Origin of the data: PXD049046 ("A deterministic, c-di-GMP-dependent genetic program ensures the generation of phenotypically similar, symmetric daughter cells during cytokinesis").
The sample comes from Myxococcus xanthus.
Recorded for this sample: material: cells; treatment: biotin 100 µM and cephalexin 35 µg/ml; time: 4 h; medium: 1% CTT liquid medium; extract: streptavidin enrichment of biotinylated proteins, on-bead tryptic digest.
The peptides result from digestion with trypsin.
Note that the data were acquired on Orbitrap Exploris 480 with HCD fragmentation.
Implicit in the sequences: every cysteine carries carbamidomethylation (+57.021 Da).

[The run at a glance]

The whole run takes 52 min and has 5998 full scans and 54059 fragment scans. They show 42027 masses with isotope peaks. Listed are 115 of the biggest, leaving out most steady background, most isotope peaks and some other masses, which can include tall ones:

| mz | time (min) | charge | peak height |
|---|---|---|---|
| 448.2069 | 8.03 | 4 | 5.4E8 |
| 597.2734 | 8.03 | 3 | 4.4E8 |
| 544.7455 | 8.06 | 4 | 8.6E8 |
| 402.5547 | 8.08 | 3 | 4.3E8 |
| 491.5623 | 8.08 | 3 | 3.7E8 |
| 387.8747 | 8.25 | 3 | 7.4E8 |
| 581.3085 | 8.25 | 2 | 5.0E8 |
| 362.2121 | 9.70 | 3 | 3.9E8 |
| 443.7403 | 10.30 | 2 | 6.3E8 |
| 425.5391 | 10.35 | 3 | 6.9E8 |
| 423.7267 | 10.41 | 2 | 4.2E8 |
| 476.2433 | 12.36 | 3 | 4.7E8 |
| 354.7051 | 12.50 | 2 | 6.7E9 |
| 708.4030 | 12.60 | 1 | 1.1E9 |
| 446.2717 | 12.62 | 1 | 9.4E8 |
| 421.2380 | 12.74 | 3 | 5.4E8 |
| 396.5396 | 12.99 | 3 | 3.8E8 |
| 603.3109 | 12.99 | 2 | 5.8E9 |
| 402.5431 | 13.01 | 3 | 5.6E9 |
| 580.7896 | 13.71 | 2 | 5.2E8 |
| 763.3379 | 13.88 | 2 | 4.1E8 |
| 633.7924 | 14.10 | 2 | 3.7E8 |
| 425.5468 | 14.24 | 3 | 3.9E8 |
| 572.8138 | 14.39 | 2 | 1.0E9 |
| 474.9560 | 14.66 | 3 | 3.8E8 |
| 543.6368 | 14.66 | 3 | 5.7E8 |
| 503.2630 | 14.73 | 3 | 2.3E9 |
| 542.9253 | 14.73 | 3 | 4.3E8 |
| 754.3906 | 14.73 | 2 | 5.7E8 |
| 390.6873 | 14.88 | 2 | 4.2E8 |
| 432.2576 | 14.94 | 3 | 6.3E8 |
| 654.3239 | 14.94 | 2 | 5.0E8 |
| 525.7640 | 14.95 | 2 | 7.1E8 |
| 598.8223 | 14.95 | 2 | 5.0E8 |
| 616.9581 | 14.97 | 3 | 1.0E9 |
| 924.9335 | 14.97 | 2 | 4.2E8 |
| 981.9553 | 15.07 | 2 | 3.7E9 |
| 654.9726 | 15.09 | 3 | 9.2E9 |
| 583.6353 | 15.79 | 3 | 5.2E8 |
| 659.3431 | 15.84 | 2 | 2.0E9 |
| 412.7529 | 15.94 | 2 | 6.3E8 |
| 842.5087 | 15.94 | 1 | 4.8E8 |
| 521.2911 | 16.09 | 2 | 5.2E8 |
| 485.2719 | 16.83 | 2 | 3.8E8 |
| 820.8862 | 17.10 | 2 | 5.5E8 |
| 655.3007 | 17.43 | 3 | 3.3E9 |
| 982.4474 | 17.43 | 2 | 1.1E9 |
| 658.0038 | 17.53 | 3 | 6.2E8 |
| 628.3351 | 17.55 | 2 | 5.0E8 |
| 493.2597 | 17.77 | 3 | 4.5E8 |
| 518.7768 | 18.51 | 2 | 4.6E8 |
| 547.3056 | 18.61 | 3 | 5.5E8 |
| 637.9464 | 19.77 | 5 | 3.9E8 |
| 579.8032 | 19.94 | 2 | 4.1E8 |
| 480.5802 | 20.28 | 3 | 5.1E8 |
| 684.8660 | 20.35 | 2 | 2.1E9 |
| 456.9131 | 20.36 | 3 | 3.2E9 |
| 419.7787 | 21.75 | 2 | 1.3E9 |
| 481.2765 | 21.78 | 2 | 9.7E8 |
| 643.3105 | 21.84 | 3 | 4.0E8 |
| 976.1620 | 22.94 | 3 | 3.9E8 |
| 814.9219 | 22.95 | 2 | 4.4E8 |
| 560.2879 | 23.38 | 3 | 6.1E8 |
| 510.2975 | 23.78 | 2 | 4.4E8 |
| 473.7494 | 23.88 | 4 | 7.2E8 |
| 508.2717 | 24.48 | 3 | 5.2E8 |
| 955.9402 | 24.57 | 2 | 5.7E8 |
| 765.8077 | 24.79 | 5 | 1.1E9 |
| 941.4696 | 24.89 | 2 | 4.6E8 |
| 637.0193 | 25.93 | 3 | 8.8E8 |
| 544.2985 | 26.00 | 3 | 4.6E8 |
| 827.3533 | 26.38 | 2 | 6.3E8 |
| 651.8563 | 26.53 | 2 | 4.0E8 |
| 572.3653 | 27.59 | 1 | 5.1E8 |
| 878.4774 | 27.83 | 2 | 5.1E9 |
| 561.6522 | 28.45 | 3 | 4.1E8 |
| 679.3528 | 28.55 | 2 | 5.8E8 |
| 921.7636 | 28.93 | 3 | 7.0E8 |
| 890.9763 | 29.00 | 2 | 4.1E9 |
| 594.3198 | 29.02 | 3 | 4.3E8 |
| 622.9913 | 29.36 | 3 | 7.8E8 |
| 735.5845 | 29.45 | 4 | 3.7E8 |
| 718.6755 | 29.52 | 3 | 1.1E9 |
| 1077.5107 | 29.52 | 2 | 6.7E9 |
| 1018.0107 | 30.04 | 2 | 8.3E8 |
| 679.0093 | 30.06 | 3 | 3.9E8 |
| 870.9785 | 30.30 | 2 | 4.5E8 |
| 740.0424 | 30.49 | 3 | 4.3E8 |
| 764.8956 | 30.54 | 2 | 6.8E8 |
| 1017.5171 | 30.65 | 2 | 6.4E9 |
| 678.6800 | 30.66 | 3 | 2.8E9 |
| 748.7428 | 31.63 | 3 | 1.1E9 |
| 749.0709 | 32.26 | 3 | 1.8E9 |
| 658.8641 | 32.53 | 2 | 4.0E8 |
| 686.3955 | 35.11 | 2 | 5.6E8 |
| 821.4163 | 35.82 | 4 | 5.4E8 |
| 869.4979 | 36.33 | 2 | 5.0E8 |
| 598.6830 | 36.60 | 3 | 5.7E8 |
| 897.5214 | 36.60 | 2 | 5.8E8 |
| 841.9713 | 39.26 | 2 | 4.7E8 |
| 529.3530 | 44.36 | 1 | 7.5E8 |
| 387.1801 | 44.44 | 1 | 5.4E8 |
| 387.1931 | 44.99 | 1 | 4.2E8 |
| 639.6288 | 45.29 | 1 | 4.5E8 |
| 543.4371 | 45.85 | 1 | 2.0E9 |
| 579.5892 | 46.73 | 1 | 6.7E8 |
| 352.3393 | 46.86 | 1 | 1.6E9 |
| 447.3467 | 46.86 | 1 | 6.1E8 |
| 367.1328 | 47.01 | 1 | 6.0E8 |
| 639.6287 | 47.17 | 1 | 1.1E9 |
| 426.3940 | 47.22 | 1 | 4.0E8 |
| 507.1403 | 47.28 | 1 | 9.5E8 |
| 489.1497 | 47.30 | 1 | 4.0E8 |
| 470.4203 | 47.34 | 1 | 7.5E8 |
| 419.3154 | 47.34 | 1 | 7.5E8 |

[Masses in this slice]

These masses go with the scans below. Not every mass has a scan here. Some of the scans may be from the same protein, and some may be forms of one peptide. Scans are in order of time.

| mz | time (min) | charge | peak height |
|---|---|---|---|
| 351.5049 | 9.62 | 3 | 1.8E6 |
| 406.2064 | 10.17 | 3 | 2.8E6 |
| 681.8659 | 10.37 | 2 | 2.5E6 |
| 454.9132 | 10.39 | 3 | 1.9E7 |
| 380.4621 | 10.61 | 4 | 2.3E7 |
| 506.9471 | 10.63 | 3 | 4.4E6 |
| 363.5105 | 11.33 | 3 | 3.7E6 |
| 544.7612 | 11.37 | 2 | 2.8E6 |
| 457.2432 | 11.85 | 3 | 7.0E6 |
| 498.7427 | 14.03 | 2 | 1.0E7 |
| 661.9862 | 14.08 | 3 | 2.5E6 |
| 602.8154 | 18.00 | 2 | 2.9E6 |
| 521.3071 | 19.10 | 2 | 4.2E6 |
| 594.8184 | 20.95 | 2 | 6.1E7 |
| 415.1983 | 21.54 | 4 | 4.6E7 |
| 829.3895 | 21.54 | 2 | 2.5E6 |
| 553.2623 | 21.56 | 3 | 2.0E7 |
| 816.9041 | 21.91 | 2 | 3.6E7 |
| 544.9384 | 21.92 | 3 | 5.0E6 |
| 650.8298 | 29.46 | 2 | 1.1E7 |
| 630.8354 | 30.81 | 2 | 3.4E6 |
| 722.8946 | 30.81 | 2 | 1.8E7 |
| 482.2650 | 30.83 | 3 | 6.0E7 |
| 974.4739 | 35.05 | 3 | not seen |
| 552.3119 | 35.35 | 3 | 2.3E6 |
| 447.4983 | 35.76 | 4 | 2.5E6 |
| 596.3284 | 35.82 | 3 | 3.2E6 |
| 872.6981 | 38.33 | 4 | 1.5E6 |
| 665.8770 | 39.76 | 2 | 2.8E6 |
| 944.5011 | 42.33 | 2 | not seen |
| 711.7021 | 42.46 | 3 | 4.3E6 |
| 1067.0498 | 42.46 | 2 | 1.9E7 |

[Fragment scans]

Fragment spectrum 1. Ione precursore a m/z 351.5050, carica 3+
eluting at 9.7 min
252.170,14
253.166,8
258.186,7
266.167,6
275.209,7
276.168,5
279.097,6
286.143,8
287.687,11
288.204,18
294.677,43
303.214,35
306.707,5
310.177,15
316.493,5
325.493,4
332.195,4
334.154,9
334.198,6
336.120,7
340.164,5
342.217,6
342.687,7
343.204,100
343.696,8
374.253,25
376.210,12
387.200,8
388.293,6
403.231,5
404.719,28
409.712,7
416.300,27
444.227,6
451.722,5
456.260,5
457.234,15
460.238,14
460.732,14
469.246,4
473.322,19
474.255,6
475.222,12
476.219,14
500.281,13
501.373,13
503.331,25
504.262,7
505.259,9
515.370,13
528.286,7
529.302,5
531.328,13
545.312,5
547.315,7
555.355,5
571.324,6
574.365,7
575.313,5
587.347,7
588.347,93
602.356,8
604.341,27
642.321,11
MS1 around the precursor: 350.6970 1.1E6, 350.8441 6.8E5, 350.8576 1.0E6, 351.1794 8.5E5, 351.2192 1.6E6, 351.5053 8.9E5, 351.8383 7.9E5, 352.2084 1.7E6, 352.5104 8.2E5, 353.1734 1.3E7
Annotation:
286.143 int DVA
294.677 y5++
303.214 y2+
336.120 int GYD
374.253 y3+
376.210 y6++
404.719 y7++
460.238 y8-H2O++
460.732 y8-NH3++
469.246 y8++
473.322 y4+
571.324 y5-NH3+
588.347 y5+
Candidate: DEGYDVAKR - 99%
Source protein: Type VI secretion protein (MXAN_4808, Q1D304)

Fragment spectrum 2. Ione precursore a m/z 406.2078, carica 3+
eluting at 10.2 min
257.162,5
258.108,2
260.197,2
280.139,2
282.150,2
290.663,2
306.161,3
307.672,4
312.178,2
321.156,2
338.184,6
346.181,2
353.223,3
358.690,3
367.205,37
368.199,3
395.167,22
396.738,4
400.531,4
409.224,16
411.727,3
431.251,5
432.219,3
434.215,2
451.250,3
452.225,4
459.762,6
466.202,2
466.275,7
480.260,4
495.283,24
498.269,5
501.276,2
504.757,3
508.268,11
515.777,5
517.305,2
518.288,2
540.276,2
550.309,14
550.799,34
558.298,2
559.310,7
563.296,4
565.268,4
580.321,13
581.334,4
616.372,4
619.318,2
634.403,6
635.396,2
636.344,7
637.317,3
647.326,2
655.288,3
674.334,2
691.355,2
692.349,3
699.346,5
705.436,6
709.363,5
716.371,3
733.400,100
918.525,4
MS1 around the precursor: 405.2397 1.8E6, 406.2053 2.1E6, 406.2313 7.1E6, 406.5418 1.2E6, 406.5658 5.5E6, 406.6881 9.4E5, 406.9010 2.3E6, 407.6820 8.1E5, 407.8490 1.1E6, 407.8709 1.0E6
Annotation:
280.139 b3+
282.150 y4-NH3++
290.663 y4++
346.181 y5-H2O++
395.167 b4+
400.531 parent-NH3+++
411.727 y6++
466.275 y3+
504.757 y8++
540.276 y9++
563.296 y4-NH3+
580.321 y4+
691.355 y5-H2O+
709.363 y5+
Candidate: HAADLENYRK - 99%
Source protein: Protein GrpE (grpE, P95333)

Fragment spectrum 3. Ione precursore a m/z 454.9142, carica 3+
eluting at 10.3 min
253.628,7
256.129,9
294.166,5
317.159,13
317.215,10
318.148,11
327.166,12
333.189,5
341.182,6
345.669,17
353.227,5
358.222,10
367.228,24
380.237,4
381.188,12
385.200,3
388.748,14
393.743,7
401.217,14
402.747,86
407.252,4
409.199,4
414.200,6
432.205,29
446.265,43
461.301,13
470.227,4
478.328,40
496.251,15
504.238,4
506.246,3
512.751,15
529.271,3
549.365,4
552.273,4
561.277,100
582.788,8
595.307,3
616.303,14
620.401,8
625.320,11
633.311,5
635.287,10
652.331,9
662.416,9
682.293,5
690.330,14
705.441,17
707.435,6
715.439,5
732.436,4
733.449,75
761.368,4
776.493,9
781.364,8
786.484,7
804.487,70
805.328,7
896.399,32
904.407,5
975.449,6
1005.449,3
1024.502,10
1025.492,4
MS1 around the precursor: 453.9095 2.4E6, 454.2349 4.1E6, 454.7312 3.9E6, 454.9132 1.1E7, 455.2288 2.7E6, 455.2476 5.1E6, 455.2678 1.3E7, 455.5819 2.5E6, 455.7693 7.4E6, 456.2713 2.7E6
Annotation:
317.215 y3+
341.182 int PKD
470.227 int PKDE
504.238 y9-NH3++
512.751 y9++
552.273 y10-H2O++
561.277 y10++
595.307 y5+
625.320 y11++
652.331 y6+
781.364 y7+
896.399 y8+
1024.502 y9+
Candidate: LKPKDEGYDVAK - 99%
Source protein: Type VI secretion protein (MXAN_4808, Q1D304)
Apparently also in the isolation window: RHPDELSQPER/3 at m/z 455.23, with b2+ 294.166, y3+ 401.217, b4+ 506.246, y4+ 529.271, y5+ 616.303, b5+ 635.287

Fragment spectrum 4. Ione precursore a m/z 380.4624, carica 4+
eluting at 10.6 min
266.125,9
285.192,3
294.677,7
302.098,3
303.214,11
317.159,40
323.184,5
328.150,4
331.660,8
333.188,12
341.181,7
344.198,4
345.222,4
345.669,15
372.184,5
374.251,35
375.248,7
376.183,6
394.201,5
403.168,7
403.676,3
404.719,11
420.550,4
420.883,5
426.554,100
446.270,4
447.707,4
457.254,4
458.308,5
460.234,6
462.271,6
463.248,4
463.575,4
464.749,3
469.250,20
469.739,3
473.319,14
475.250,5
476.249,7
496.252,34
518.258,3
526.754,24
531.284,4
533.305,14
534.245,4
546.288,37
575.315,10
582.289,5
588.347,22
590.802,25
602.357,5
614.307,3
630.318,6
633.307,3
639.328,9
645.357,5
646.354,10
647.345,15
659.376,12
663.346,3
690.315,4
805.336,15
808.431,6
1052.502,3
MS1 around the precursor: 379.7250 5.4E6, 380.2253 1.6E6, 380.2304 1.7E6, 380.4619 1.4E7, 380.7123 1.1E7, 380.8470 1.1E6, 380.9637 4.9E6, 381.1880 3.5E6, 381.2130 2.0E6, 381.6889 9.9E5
Compared with scan 3, this peptide measures about 156.10 Da heavier. Shifted by that mass, divided by the ion's charge: that scan's y3+ to 473.319 (y4+ here), y6+ to 808.431 (y7+ here), y8+ to 1052.502 (y9+ here), y9++ to 590.802 (y10++ here), y10++ to 639.328 (y11++ here).
Annotation:
294.677 y5++
302.098 int DEG
303.214 y2+
341.181 int PKD
374.251 y3+
394.201 y10+++
404.719 y7++
426.554 y11+++
460.234 y8-H2O++
473.319 y4+
526.754 y9++
582.289 y10-NH3++
588.347 y5+
590.802 y10++
630.318 y11-H2O++
639.328 y11++
808.431 y7+
1052.502 y9+
Candidate: LKPKDEGYDVAKR - 99%
Source protein: Type VI secretion protein (MXAN_4808, Q1D304)

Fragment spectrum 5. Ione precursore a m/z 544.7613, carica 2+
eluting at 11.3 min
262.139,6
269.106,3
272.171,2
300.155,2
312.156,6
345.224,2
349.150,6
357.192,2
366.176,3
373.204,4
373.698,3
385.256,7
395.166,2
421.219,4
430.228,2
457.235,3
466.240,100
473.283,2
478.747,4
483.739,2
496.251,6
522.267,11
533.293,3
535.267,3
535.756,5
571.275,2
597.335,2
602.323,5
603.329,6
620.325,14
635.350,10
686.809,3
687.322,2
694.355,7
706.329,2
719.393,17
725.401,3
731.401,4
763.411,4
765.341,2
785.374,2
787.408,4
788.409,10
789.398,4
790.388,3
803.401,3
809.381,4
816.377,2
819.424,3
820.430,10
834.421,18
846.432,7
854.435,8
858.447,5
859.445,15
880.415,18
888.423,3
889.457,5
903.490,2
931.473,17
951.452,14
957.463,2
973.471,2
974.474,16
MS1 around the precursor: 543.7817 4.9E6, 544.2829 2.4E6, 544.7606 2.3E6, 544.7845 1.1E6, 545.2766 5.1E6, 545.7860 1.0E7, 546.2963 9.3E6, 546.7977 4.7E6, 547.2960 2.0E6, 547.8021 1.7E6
Annotation:
395.166 b4+
535.756 parent-H2O++
694.355 y5+
809.381 y6+
880.415 y7+
951.452 y8+
Candidate: HAADLENYR - 90%
Source protein: Protein GrpE (grpE, P95333)

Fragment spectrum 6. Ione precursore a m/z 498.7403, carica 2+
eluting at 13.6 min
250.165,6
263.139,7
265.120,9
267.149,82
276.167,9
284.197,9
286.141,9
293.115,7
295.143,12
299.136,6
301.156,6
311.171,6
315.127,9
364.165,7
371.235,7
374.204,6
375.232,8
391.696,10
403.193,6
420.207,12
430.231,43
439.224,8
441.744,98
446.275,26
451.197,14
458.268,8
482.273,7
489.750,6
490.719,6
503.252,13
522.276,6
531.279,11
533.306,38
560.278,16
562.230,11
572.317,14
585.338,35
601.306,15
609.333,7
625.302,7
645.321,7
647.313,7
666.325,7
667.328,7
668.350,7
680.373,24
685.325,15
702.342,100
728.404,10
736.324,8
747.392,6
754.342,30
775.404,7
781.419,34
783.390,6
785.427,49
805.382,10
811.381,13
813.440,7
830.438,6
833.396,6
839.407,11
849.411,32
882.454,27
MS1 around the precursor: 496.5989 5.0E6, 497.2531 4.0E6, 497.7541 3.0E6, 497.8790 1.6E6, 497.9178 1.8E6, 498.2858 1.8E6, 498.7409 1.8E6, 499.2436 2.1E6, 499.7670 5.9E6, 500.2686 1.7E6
Annotation:
267.149 a2+
295.143 b2+
430.231 y4+
531.279 y5+
645.321 y6+
702.342 y7+
849.411 y8+
Candidate: FFGNTPEGK - 90%
Source protein: Type VI secretion protein (MXAN_4808, Q1D304)

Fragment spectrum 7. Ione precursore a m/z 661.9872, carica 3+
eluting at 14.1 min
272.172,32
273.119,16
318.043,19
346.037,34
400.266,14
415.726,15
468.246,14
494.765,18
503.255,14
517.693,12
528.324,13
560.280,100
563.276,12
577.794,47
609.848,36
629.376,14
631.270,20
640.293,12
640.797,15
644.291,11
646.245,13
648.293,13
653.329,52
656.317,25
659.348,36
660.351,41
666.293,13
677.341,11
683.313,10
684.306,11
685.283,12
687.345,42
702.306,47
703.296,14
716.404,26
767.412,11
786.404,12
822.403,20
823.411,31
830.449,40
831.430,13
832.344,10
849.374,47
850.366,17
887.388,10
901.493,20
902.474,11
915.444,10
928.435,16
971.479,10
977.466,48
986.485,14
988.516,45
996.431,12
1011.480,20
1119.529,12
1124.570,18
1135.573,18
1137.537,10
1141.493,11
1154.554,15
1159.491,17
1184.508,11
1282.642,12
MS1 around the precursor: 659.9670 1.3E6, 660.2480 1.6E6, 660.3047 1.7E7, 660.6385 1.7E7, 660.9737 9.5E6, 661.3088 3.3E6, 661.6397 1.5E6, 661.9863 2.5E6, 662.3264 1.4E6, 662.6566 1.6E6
Annotation:
272.172 y2+
273.119 int SAN
400.266 y3+
415.726 y7++
494.765 y9++
528.324 y4+
629.376 y5+
631.270 b6+
656.317 parent-NH3+++
677.341 y12++
684.306 b7-H2O+
685.283 b7-NH3+
702.306 b7+
716.404 y6+
830.449 y7+
832.344 b8-NH3+
849.374 b8+
901.493 y8+
928.435 y17++
971.479 y9-NH3+
988.516 y9+
996.431 b9+
1135.573 y10+
1282.642 y11+
Candidate: KDSDNAAFFSANSTQKPR - 99%
Source protein: Type VI secretion protein (MXAN_4808, Q1D304)

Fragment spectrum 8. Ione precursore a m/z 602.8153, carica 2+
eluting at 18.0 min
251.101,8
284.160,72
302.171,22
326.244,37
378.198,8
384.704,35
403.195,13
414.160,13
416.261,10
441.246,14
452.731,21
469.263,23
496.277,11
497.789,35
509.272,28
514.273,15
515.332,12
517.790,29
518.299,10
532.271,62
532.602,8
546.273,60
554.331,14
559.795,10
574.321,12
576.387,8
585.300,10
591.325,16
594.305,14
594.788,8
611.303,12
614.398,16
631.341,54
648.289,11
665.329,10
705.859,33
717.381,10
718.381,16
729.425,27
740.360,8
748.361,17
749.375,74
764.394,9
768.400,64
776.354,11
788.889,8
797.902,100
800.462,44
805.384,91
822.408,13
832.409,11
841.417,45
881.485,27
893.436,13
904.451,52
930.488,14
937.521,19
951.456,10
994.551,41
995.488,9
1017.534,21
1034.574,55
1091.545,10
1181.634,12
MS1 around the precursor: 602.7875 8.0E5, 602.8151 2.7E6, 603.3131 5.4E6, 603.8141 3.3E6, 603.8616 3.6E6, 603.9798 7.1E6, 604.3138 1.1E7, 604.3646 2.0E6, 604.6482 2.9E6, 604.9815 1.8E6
Annotation:
514.273 y9-CH4SO++
518.299 y4+
546.273 y9++
594.305 parent-NH3++
665.329 y5+
764.394 y6+
893.436 y7+
930.488 y8-CH4SO+
1091.545 y9+
Candidate: IPTEVM(+15.99)LTER - 90%
Source protein: Type VI secretion protein (MXAN_4808, Q1D304)
Apparently also in the isolation window: STLVGHDTFTK/2 at m/z 603.31, with b3+ 302.171, y4+ 496.277, y5+ 611.303, y6+ 748.361, y7+ 805.384, y8+ 904.451, y9+ 1017.534

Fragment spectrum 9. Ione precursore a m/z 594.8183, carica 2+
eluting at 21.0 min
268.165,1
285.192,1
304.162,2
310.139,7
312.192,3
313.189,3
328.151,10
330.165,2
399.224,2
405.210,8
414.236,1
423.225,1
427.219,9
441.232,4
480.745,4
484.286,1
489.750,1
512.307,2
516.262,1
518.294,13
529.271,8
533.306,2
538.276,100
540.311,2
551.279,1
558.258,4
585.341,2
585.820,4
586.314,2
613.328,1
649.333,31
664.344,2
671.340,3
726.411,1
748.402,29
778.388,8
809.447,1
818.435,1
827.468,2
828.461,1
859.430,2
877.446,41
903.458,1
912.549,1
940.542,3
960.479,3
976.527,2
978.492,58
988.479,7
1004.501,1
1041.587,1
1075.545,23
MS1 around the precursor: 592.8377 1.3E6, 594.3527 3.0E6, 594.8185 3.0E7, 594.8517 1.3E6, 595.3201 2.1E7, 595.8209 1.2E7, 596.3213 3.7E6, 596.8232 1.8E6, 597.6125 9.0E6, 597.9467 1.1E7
Compared with scan 8, the neutral mass is about 15.99 Da lighter. The peaks in common include that scan's y4+. Moved by the same mass, divided by the ion's charge: that scan's y5+ to 649.333, y6+ to 748.402, y7+ to 877.446, y9+ to 1075.545, y9++ to 538.276.
Annotation:
304.162 y2+
310.139 int PTE-H2O
312.192 b3+
328.151 int PTE
330.165 int TEV
405.210 y3+
423.225 b4-H2O+
427.219 int PTEV
441.232 b4+
480.745 y8-H2O++
489.750 y8++
518.294 y4+
529.271 y9-H2O++
538.276 y9++
558.258 int PTEVM
649.333 y5+
671.340 b6+
748.402 y6+
859.430 y7-H2O+
877.446 y7+
960.479 y8-H2O+
978.492 y8+
1075.545 y9+
Candidate: IPTEVMLTER - 99%
Source protein: Type VI secretion protein (MXAN_4808, Q1D304)

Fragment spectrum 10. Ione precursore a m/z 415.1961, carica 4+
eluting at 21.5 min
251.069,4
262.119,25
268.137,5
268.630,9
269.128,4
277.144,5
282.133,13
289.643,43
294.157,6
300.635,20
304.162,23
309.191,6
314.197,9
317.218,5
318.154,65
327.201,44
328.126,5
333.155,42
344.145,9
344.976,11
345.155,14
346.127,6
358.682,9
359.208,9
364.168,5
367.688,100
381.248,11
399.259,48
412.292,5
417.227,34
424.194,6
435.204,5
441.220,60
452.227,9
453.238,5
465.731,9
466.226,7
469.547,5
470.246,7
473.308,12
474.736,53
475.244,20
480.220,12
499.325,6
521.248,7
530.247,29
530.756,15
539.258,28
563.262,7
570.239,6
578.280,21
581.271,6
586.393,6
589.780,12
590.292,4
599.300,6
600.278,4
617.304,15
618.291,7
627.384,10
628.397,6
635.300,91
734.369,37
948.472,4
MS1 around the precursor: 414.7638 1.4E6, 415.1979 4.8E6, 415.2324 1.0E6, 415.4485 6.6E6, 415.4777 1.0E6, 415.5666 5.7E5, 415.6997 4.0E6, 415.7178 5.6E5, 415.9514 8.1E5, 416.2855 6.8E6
Annotation:
262.119 int FN
289.643 y4++
294.157 int VGH
304.162 y2+
318.154 y5++
333.155 b3+
344.145 int EDV
346.127 int TED
358.682 y6-H2O++
367.688 y6++
417.227 y7++
424.194 y3-NH3+
441.220 y3+
452.227 a4+
465.731 y8-H2O++
466.226 y8-NH3++
474.736 y8++
480.220 b4+
530.247 y9-H2O++
539.258 y9++
563.262 b5-H2O+
578.280 y4+
581.271 b5+
589.780 y10++
600.278 b11-H2O++
635.300 y5+
734.369 y6+
948.472 y8+
Candidate: AFNFTEDVVGHHER - 90%
Source protein: Type VI secretion protein (MXAN_4808, Q1D304)

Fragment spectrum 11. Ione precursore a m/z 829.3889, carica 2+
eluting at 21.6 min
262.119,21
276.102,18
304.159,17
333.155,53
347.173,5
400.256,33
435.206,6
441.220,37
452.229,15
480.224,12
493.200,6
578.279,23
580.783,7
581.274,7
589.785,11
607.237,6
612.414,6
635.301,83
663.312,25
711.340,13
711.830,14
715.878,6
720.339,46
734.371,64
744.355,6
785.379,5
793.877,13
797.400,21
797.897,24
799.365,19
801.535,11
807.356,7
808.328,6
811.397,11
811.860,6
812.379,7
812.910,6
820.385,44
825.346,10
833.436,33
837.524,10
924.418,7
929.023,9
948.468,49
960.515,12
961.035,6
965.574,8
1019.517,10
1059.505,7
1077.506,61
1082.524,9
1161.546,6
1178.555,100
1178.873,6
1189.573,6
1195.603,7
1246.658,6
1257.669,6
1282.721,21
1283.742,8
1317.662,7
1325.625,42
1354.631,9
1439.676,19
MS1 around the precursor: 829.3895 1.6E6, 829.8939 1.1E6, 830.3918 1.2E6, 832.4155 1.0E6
Same neutral mass as scan 10, at another charge and at about the same time. The peaks in common include that scan's b5+, y2+, y3+, y4+, y5+, y6+, y8+ and y10++.
Annotation:
262.119 int FN
304.159 y2+
333.155 b3+
441.220 y3+
452.229 a4+
480.224 b4+
578.279 y4+
580.783 y10-H2O++
581.274 b5+
589.785 y10++
635.301 y5+
663.312 y11++
711.340 y12-H2O++
711.830 y12-NH3++
720.339 y12++
734.371 y6+
793.877 y13++
808.328 b7-NH3+
820.385 parent-H2O++
825.346 b7+
833.436 y7+
924.418 b8+
948.468 y8+
1059.505 y9-H2O+
1077.506 y9+
1161.546 y10-NH3+
1178.555 y10+
1325.625 y11+
1354.631 b12+
1439.676 y12+
Candidate: AFNFTEDVVGHHER - 99%
Source protein: Type VI secretion protein (MXAN_4808, Q1D304)

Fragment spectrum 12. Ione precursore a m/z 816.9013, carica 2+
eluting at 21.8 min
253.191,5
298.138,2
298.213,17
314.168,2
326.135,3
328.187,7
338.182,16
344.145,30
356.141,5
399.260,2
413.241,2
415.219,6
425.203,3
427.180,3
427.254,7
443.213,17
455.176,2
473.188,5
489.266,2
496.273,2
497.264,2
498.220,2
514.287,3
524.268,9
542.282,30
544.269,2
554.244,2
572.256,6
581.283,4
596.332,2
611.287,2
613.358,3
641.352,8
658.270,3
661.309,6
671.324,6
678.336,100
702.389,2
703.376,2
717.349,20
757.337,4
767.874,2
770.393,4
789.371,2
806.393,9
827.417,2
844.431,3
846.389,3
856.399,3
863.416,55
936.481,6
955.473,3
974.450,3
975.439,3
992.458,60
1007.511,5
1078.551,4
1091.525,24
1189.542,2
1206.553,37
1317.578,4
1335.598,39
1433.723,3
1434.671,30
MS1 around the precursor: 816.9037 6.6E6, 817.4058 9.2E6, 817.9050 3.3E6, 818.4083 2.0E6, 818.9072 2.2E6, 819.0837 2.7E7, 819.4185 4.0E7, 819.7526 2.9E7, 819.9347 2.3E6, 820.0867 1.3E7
Annotation:
298.213 b3+
326.135 int VED-H2O
328.187 int VVE
338.182 y2+
344.145 int VED
399.260 a4+
427.254 b4+
443.213 int VVED
473.188 int EDVE
514.287 a5+
542.282 b5+
581.283 y4+
613.358 a6+
641.352 b6+
661.309 y5-NH3+
678.336 y5+
770.393 b7+
789.371 y6-NH3+
806.393 y6+
827.417 b8+
846.389 y7-NH3+
863.416 y7+
955.473 b9+
974.450 y8-H2O+
975.439 y8-NH3+
992.458 y8+
1091.525 y9+
1206.553 y10+
1317.578 y11-H2O+
1335.598 y11+
1434.671 y12+
Candidate: VVVEDVEGQPGWYR - 99%
Source protein: Type VI secretion protein (MXAN_4808, Q1D304)
Apparently also in the isolation window: VTPEEAASFNVGDAVK/2 at m/z 817.41, with y5+ 489.266, y9+ 936.481, y10+ 1007.511, y11+ 1078.551

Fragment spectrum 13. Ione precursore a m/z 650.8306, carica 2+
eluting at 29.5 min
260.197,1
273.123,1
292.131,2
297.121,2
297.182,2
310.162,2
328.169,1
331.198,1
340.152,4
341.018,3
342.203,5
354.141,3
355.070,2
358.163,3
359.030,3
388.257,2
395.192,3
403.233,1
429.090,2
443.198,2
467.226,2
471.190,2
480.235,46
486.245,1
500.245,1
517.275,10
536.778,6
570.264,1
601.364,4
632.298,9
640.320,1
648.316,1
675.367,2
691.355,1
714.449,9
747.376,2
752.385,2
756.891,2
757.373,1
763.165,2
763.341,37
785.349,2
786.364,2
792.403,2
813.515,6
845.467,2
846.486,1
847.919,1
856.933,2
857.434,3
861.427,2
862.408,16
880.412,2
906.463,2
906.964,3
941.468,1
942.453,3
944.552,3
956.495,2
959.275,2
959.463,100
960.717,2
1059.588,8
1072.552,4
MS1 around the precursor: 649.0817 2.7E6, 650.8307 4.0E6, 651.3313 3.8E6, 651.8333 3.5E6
Annotation:
273.123 y2-NH3+
328.169 int PVM
342.203 b3+
403.233 y3+
443.198 int PVMD
480.235 y8++
500.245 y4-NH3+
517.275 y4+
536.778 y9++
632.298 y5+
763.341 y6+
862.408 y7+
959.463 y8+
1072.552 y9+
Candidate: DLLPVMDNLDR - 99%
Source protein: Protein GrpE (grpE, P95333)
Apparently also in the isolation window: EIDMVLNVGALK/2 at m/z 651.36, with y2+ 260.197, b3+ 358.163, y4+ 388.257, y6+ 601.364, y7+ 714.449, y8+ 813.515, y10+ 1059.588

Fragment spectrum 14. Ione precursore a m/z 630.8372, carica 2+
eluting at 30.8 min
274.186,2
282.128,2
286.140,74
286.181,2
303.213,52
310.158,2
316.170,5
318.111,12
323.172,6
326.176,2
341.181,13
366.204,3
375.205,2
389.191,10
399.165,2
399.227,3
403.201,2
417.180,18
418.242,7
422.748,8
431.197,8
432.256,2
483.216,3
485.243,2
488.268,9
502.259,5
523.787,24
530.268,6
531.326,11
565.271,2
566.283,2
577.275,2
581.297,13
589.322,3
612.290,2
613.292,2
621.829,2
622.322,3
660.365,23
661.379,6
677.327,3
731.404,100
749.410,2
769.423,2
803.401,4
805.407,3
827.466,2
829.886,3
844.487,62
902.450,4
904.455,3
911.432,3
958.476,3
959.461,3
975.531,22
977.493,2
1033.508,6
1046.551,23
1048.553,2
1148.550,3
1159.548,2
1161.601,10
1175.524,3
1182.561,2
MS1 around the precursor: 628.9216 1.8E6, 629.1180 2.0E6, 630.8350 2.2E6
Annotation:
286.140 b3+
303.213 y2+
316.170 int AMI
318.111 int DAM
366.204 y6++
399.165 b4-H2O+
417.180 b4+
418.242 y3+
422.748 y7++
431.197 int DAMI
488.268 y8++
523.787 y9++
530.268 b5+
531.326 y4+
581.297 y10++
621.829 parent-H2O++
622.322 parent-NH3++
660.365 y5+
731.404 y6+
827.466 y7-NH3+
844.487 y7+
975.531 y8+
1046.551 y9+
1161.601 y10+
Candidate: VDAMIAEIDKR - 99%
Source protein: Type VI secretion protein (MXAN_4808, Q1D304)

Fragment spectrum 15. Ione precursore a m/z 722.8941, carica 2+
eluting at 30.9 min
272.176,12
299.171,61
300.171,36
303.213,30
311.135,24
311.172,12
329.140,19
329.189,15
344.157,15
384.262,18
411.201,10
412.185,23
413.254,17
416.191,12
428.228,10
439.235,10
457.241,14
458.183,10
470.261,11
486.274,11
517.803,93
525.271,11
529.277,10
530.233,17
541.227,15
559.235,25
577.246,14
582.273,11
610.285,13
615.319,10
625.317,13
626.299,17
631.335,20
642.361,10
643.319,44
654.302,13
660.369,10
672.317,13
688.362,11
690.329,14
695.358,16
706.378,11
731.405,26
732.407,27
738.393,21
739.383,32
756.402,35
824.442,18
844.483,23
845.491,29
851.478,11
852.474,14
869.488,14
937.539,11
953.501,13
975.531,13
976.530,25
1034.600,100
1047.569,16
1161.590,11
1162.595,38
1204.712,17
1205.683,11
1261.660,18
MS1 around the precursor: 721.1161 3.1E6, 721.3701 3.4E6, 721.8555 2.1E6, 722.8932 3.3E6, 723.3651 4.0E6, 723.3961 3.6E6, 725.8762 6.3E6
Compared with scan 14, this peptide measures about 184.11 Da heavier. The two peak together, so the shorter may have broken off the longer in the ion source. Recurring here: scan 14's y2+, y5+, y6+, y7+, y8+ and y10+. Shifted by that mass: that scan's b3+ to 470.261 (b5+ here).
Annotation:
303.213 y2+
470.261 b5+
642.361 y5-H2O+
660.369 y5+
731.405 y6+
844.483 y7+
975.531 y8+
1161.590 y10+
Candidate: ALVDAMIAEIDKR - 90%
Source protein: Type VI secretion protein (MXAN_4808, Q1D304)

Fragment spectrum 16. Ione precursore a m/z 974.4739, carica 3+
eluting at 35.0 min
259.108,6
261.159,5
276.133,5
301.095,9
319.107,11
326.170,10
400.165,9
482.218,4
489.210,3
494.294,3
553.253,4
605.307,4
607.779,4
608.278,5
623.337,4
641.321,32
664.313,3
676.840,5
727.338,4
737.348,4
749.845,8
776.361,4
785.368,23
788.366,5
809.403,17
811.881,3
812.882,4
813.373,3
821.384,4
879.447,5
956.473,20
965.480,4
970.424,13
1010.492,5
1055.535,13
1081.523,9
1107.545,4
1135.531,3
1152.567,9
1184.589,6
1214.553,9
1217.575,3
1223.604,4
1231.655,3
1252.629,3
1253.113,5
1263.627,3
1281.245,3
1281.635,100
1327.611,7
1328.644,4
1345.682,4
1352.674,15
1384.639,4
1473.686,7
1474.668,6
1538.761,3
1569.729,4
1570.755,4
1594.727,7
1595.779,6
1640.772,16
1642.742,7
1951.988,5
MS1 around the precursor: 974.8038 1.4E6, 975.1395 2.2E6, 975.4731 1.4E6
Annotation:
261.159 int FI
301.095 b3-H2O+
319.107 b3+
326.170 int PEV
400.165 b4-H2O+
489.210 b5+
494.294 y4+
607.779 b12++
608.278 b12++ 13C
623.337 y5+
641.321 y11++
664.313 b13++
676.840 y12++
749.845 b15++
776.361 b16-H2O++
785.368 b16++
809.403 y7+
811.881 b17-H2O++
956.473 y8+
970.424 b10+
1055.535 y9+
1107.545 y21-NH3++
1184.589 y10+
1214.553 b12+
1252.629 y24++
1263.627 y11-H2O+
1281.635 y11+
1327.611 b13+
1345.682 y26++
1352.674 y12+
1384.639 b14+
1569.729 b16+
1640.772 b17+
1951.988 y18+
Candidate: CASVAAMAHAPFIGNAAPEVFGEESFLK - 99%
Source protein: Type VI secretion protein (MXAN_4808, Q1D304)

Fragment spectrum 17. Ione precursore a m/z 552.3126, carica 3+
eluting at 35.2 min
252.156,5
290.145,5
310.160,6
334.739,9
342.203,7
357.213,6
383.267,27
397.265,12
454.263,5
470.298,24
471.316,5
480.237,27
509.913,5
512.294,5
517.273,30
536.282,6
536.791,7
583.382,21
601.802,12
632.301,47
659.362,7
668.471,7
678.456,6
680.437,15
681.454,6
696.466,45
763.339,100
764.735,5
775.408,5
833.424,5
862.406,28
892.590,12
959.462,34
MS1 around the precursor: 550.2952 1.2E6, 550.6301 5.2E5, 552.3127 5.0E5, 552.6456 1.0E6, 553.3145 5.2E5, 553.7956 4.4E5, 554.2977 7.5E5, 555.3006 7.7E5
Relative to scan 13, the neutral mass is about 354.27 Da heavier. Recurring here: that scan's y4+, y5+, y6+, y7+, y8+ and y8++. Shifted by that mass: scan 13's b3+ to 696.466 (b6+ here).
Annotation:
290.145 y2+
342.203 int DLL
357.213 int LKD
397.265 b7++
470.298 b4+
480.237 y8++
517.273 y4+
583.382 b5+
632.301 y5+
668.471 a6+
678.456 b6-H2O+
696.466 b6+
763.339 y6+
862.406 y7+
892.590 b8+
959.462 y8+
Candidate: LLKDLLPVMDNLDR - 99%
Source protein: Protein GrpE (grpE, P95333)

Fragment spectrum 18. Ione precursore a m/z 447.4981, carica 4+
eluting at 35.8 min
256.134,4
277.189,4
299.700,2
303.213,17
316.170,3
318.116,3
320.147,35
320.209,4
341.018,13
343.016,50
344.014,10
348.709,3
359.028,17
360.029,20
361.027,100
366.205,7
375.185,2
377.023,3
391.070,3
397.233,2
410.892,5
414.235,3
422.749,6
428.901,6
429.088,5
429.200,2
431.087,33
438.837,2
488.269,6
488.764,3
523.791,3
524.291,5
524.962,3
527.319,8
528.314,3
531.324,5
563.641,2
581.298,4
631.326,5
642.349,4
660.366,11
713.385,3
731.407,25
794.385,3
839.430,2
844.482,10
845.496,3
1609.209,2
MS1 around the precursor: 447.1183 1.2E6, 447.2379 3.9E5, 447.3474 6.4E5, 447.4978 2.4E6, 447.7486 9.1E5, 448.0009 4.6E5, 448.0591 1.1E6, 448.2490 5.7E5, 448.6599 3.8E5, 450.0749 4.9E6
Relative to scan 15, this peptide measures about 342.19 Da heavier. Shared peaks include that scan's y2+, y5+, y6+ and y7+.
Annotation:
303.213 y2+
316.170 int AMI
366.205 y6++
414.235 b4+
422.749 y7++
429.200 int AEID
488.269 y8++
523.791 y9++
524.962 y14+++
527.319 b5+
531.324 y4+
581.298 y10++
642.349 y5-H2O+
660.366 y5+
713.385 y6-H2O+
731.407 y6+
844.482 y7+
Candidate: VDKALVDAMIAEIDKR - 99%
Source protein: Type VI secretion protein (MXAN_4808, Q1D304)

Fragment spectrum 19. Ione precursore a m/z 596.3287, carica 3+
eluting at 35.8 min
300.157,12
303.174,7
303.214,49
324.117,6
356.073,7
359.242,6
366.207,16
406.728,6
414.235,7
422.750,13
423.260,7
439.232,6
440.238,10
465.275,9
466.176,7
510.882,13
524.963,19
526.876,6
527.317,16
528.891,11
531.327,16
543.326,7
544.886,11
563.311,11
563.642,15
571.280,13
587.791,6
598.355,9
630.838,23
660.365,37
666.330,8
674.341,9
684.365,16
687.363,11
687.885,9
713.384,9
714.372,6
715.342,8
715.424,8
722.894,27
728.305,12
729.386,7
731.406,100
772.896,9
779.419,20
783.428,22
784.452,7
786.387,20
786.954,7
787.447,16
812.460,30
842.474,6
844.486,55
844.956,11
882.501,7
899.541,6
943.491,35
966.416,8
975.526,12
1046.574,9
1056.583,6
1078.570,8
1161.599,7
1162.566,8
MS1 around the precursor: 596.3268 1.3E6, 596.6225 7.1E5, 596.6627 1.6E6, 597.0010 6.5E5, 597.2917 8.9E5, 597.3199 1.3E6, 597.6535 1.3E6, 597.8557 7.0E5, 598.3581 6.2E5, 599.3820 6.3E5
The same neutral mass as scan 18, in a different charge state and at about the same time. The peaks in common include that scan's y2+, y4+, y5+, y6+, y6++, y7+, y7++ and y14+++.
Annotation:
303.214 y2+
366.207 y6++
406.728 b8++
414.235 b4+
422.750 y7++
524.963 y14+++
527.317 b5+
531.327 y4+
563.311 y15+++
563.642 y15+++ 13C
630.838 y11++
660.365 y5+
687.363 y12++
713.384 y6-H2O+
714.372 y6-NH3+
722.894 y13++
731.406 y6+
784.452 a8+
786.954 y14++
812.460 b8+
844.486 y7+
943.491 b9+
975.526 y8+
1046.574 y9+
1056.583 b10+
1161.599 y10+
Candidate: VDKALVDAMIAEIDKR - 99%
Source protein: Type VI secretion protein (MXAN_4808, Q1D304)

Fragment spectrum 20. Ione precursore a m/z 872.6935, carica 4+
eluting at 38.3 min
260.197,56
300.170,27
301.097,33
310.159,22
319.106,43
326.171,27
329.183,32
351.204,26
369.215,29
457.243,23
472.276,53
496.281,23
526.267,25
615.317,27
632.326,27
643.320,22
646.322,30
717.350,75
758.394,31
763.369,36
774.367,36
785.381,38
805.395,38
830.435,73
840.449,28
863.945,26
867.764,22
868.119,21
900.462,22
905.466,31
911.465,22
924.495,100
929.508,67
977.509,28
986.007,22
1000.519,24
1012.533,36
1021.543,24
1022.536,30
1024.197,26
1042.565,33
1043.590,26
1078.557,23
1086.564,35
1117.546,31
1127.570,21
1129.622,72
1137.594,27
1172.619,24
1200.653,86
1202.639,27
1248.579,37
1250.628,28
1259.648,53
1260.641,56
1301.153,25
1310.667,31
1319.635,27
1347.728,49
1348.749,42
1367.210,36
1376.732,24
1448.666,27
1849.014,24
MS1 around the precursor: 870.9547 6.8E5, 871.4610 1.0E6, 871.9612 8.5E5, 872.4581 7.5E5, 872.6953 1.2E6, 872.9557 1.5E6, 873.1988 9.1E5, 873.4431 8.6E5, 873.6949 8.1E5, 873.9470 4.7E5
Against scan 16, this peptide measures about 566.35 Da heavier. The peaks in common include scan 16's b3+ and b16++. Shifted by that mass, divided by the ion's charge: that scan's y11++ to 924.495 (y16++ here).
Annotation:
260.197 y2+
301.097 b3-H2O+
319.106 b3+
326.171 int PEV
329.183 int ASVA
472.276 y4+
785.381 b16++
924.495 y16++
1000.519 y28+++
1024.197 y29+++
1137.594 y21++
1202.639 y22-NH3++
1259.648 y23++
Candidate: CASVAAMAHAPFIGNAAPEVFGEESFLKLPDLK - 90%
Source protein: Type VI secretion protein (MXAN_4808, Q1D304)

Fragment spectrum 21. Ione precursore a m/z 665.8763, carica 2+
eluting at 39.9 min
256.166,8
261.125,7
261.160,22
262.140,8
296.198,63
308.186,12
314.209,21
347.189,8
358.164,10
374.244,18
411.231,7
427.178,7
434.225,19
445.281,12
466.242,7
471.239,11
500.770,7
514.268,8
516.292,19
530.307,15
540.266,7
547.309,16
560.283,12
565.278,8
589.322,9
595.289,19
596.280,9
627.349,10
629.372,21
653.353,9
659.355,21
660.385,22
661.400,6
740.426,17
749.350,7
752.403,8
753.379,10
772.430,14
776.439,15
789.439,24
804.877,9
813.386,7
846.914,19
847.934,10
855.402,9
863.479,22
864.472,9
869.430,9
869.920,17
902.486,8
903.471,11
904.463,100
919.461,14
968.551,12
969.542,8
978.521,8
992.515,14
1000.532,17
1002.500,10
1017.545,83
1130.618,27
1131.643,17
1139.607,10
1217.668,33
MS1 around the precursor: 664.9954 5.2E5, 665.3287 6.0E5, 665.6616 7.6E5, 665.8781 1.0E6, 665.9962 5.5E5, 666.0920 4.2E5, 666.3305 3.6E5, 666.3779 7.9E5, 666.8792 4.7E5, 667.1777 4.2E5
Annotation:
296.198 b3-H2O+
314.209 b3+
347.189 y3+
358.164 int LDE
434.225 y4+
500.770 y9-NH3++
547.309 y5+
653.353 b6-H2O+
660.385 y6+
789.439 y7+
904.463 y8+
1000.532 y9-NH3+
1017.545 y9+
1130.618 y10+
1217.668 y11+
Candidate: LSLLDEILSEAK - 99%
Source protein: Type VI secretion protein (MXAN_4808, Q1D304)

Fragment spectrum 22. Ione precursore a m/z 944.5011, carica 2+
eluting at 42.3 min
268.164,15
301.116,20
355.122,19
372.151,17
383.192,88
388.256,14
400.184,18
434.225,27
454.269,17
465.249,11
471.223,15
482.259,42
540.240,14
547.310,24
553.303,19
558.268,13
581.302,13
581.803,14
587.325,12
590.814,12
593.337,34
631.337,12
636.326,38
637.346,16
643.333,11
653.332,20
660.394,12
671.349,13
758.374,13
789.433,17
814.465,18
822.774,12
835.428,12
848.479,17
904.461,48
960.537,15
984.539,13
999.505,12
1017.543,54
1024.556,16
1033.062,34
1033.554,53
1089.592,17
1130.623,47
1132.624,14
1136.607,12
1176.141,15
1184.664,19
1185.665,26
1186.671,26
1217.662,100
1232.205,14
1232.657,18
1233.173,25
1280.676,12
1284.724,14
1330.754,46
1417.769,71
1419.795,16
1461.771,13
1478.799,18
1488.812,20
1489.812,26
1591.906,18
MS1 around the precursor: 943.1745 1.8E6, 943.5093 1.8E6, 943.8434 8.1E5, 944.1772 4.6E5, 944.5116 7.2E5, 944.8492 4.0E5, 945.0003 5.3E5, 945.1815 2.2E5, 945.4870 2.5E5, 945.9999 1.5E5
Against scan 21, this peptide measures about 557.25 Da heavier. Recurring here: scan 21's y4+, y5+, y6+, y7+, y8+, y9+, y10+ and y11+.
Annotation:
301.116 int AND
372.151 int ANDA
400.184 b4+
434.225 y4+
471.223 b5+
540.240 b6-H2O+
547.310 y5+
653.332 b7-H2O+
660.394 y6+
671.349 b7+
758.374 b8+
789.433 y7+
904.461 y8+
984.539 b10+
1017.543 y9+
1130.623 y10+
1217.662 y11+
1330.754 y12+
1417.769 y13+
1488.812 y14+
1489.812 y14+ 13C
Candidate: VANDASLSLLDEILSEAK - 99%
Source protein: Type VI secretion protein (MXAN_4808, Q1D304)

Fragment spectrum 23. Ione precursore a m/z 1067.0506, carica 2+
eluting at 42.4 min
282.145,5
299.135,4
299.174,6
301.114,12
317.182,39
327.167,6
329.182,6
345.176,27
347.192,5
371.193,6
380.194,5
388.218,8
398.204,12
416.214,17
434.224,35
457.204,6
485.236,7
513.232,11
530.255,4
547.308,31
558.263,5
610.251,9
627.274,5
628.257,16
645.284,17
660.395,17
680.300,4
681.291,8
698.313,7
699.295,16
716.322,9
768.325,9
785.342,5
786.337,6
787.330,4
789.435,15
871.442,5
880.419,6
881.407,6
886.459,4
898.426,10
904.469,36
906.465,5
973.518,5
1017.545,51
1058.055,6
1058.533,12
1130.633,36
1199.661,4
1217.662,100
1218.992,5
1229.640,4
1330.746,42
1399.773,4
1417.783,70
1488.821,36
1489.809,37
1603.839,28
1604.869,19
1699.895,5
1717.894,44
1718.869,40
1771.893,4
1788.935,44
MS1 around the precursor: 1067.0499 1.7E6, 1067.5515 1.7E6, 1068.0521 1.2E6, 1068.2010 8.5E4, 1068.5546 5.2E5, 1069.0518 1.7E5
Compared with scan 22, this peptide measures about 245.10 Da heavier. Recurring here: scan 22's y7+, y8+, y9+, y10+, y11+, y12+, y13+ and y14+. Shifted by that mass: scan 22's b4+ to 645.284 (b7+ here), b5+ to 716.322 (b8+ here), b10+ to 1229.640 (b13+ here).
Annotation:
301.114 int AND
317.182 a4+
327.167 b4-H2O+
329.182 y3-H2O+
345.176 b4+
347.192 y3+
388.218 a5+
398.204 b5-H2O+
416.214 b5+
434.224 y4+
513.232 b6-NH3+
530.255 b6+
547.308 y5+
627.274 b7-H2O+
628.257 b7-NH3+
645.284 b7+
660.395 y6+
698.313 b8-H2O+
699.295 b8-NH3+
716.322 b8+
785.342 b9-H2O+
786.337 b9-NH3+
789.435 y7+
886.459 y8-H2O+
898.426 b10-H2O+
904.469 y8+
1017.545 y9+
1058.055 parent-H2O++
1058.533 parent-NH3++
1130.633 y10+
1199.661 y11-H2O+
1217.662 y11+
1229.640 b13+
1330.746 y12+
1399.773 y13-H2O+
1417.783 y13+
1488.821 y14+
1603.839 y15+
1699.895 b17+
1717.894 y16+
1771.893 y17-NH3+
1788.935 y17+
Candidate: STGVANDASLSLLDEILSEAK - 99%
Source protein: Type VI secretion protein (MXAN_4808, Q1D304)

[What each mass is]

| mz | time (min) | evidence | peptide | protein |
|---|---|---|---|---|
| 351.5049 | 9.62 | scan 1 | DEGYDVAKR | Type VI secretion protein (Q1D304) |
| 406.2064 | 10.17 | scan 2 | HAADLENYRK | grpE |
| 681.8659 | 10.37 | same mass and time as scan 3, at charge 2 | LKPKDEGYDVAK | Type VI secretion protein (Q1D304) |
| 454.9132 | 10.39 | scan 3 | LKPKDEGYDVAK | Type VI secretion protein (Q1D304) |
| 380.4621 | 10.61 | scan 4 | LKPKDEGYDVAKR | Type VI secretion protein (Q1D304) |
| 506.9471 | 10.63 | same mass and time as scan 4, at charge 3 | LKPKDEGYDVAKR | Type VI secretion protein (Q1D304) |
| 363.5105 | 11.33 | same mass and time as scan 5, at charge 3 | HAADLENYR | grpE |
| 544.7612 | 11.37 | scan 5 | HAADLENYR | grpE |
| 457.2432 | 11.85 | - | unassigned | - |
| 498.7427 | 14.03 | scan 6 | FFGNTPEGK | Type VI secretion protein (Q1D304) |
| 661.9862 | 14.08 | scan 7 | KDSDNAAFFSANSTQKPR | Type VI secretion protein (Q1D304) |
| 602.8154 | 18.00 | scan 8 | IPTEVM(+15.99)LTER | Type VI secretion protein (Q1D304) |
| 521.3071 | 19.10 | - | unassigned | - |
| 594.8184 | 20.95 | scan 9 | IPTEVMLTER | Type VI secretion protein (Q1D304) |
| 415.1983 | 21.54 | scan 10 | AFNFTEDVVGHHER | Type VI secretion protein (Q1D304) |
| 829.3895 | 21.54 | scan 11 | AFNFTEDVVGHHER | Type VI secretion protein (Q1D304) |
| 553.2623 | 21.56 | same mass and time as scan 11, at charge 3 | AFNFTEDVVGHHER | Type VI secretion protein (Q1D304) |
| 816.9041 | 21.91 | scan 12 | VVVEDVEGQPGWYR | Type VI secretion protein (Q1D304) |
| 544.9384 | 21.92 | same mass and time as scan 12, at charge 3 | VVVEDVEGQPGWYR | Type VI secretion protein (Q1D304) |
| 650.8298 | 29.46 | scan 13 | DLLPVMDNLDR | grpE |
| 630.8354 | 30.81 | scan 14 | VDAMIAEIDKR | Type VI secretion protein (Q1D304) |
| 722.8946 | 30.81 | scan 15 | ALVDAMIAEIDKR | Type VI secretion protein (Q1D304) |
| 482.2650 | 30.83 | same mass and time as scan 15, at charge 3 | ALVDAMIAEIDKR | Type VI secretion protein (Q1D304) |
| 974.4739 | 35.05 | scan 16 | CASVAAMAHAPFIGNAAPEVFGEESFLK | Type VI secretion protein (Q1D304) |
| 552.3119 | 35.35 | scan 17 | LLKDLLPVMDNLDR | grpE |
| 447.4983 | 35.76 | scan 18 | VDKALVDAMIAEIDKR | Type VI secretion protein (Q1D304) |
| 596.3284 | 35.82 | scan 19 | VDKALVDAMIAEIDKR | Type VI secretion protein (Q1D304) |
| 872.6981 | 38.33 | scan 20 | CASVAAMAHAPFIGNAAPEVFGEESFLKLPDLK | Type VI secretion protein (Q1D304) |
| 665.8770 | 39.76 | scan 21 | LSLLDEILSEAK | Type VI secretion protein (Q1D304) |
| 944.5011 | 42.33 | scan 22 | VANDASLSLLDEILSEAK | Type VI secretion protein (Q1D304) |
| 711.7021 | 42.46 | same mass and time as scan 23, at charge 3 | STGVANDASLSLLDEILSEAK | Type VI secretion protein (Q1D304) |
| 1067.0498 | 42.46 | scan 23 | STGVANDASLSLLDEILSEAK | Type VI secretion protein (Q1D304) |

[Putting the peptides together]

- Scans 1, 3, 4, 6, 7, 8, 9, 10, 11, 12, 14, 15, 16, 18, 19, 20, 21, 22 and 23: 16 peptides of Type VI secretion protein (MXAN_4808, Q1D304). These scans cover residues 10-43, 62-77, 180-212, 260-273, 327-336, 353-379 and 454-467 of its 494 residues.
- Scans 2, 5, 13 and 17: 4 peptides of Protein GrpE (grpE, P95333). These scans cover residues 86-95 and 112-125 of its 255 residues.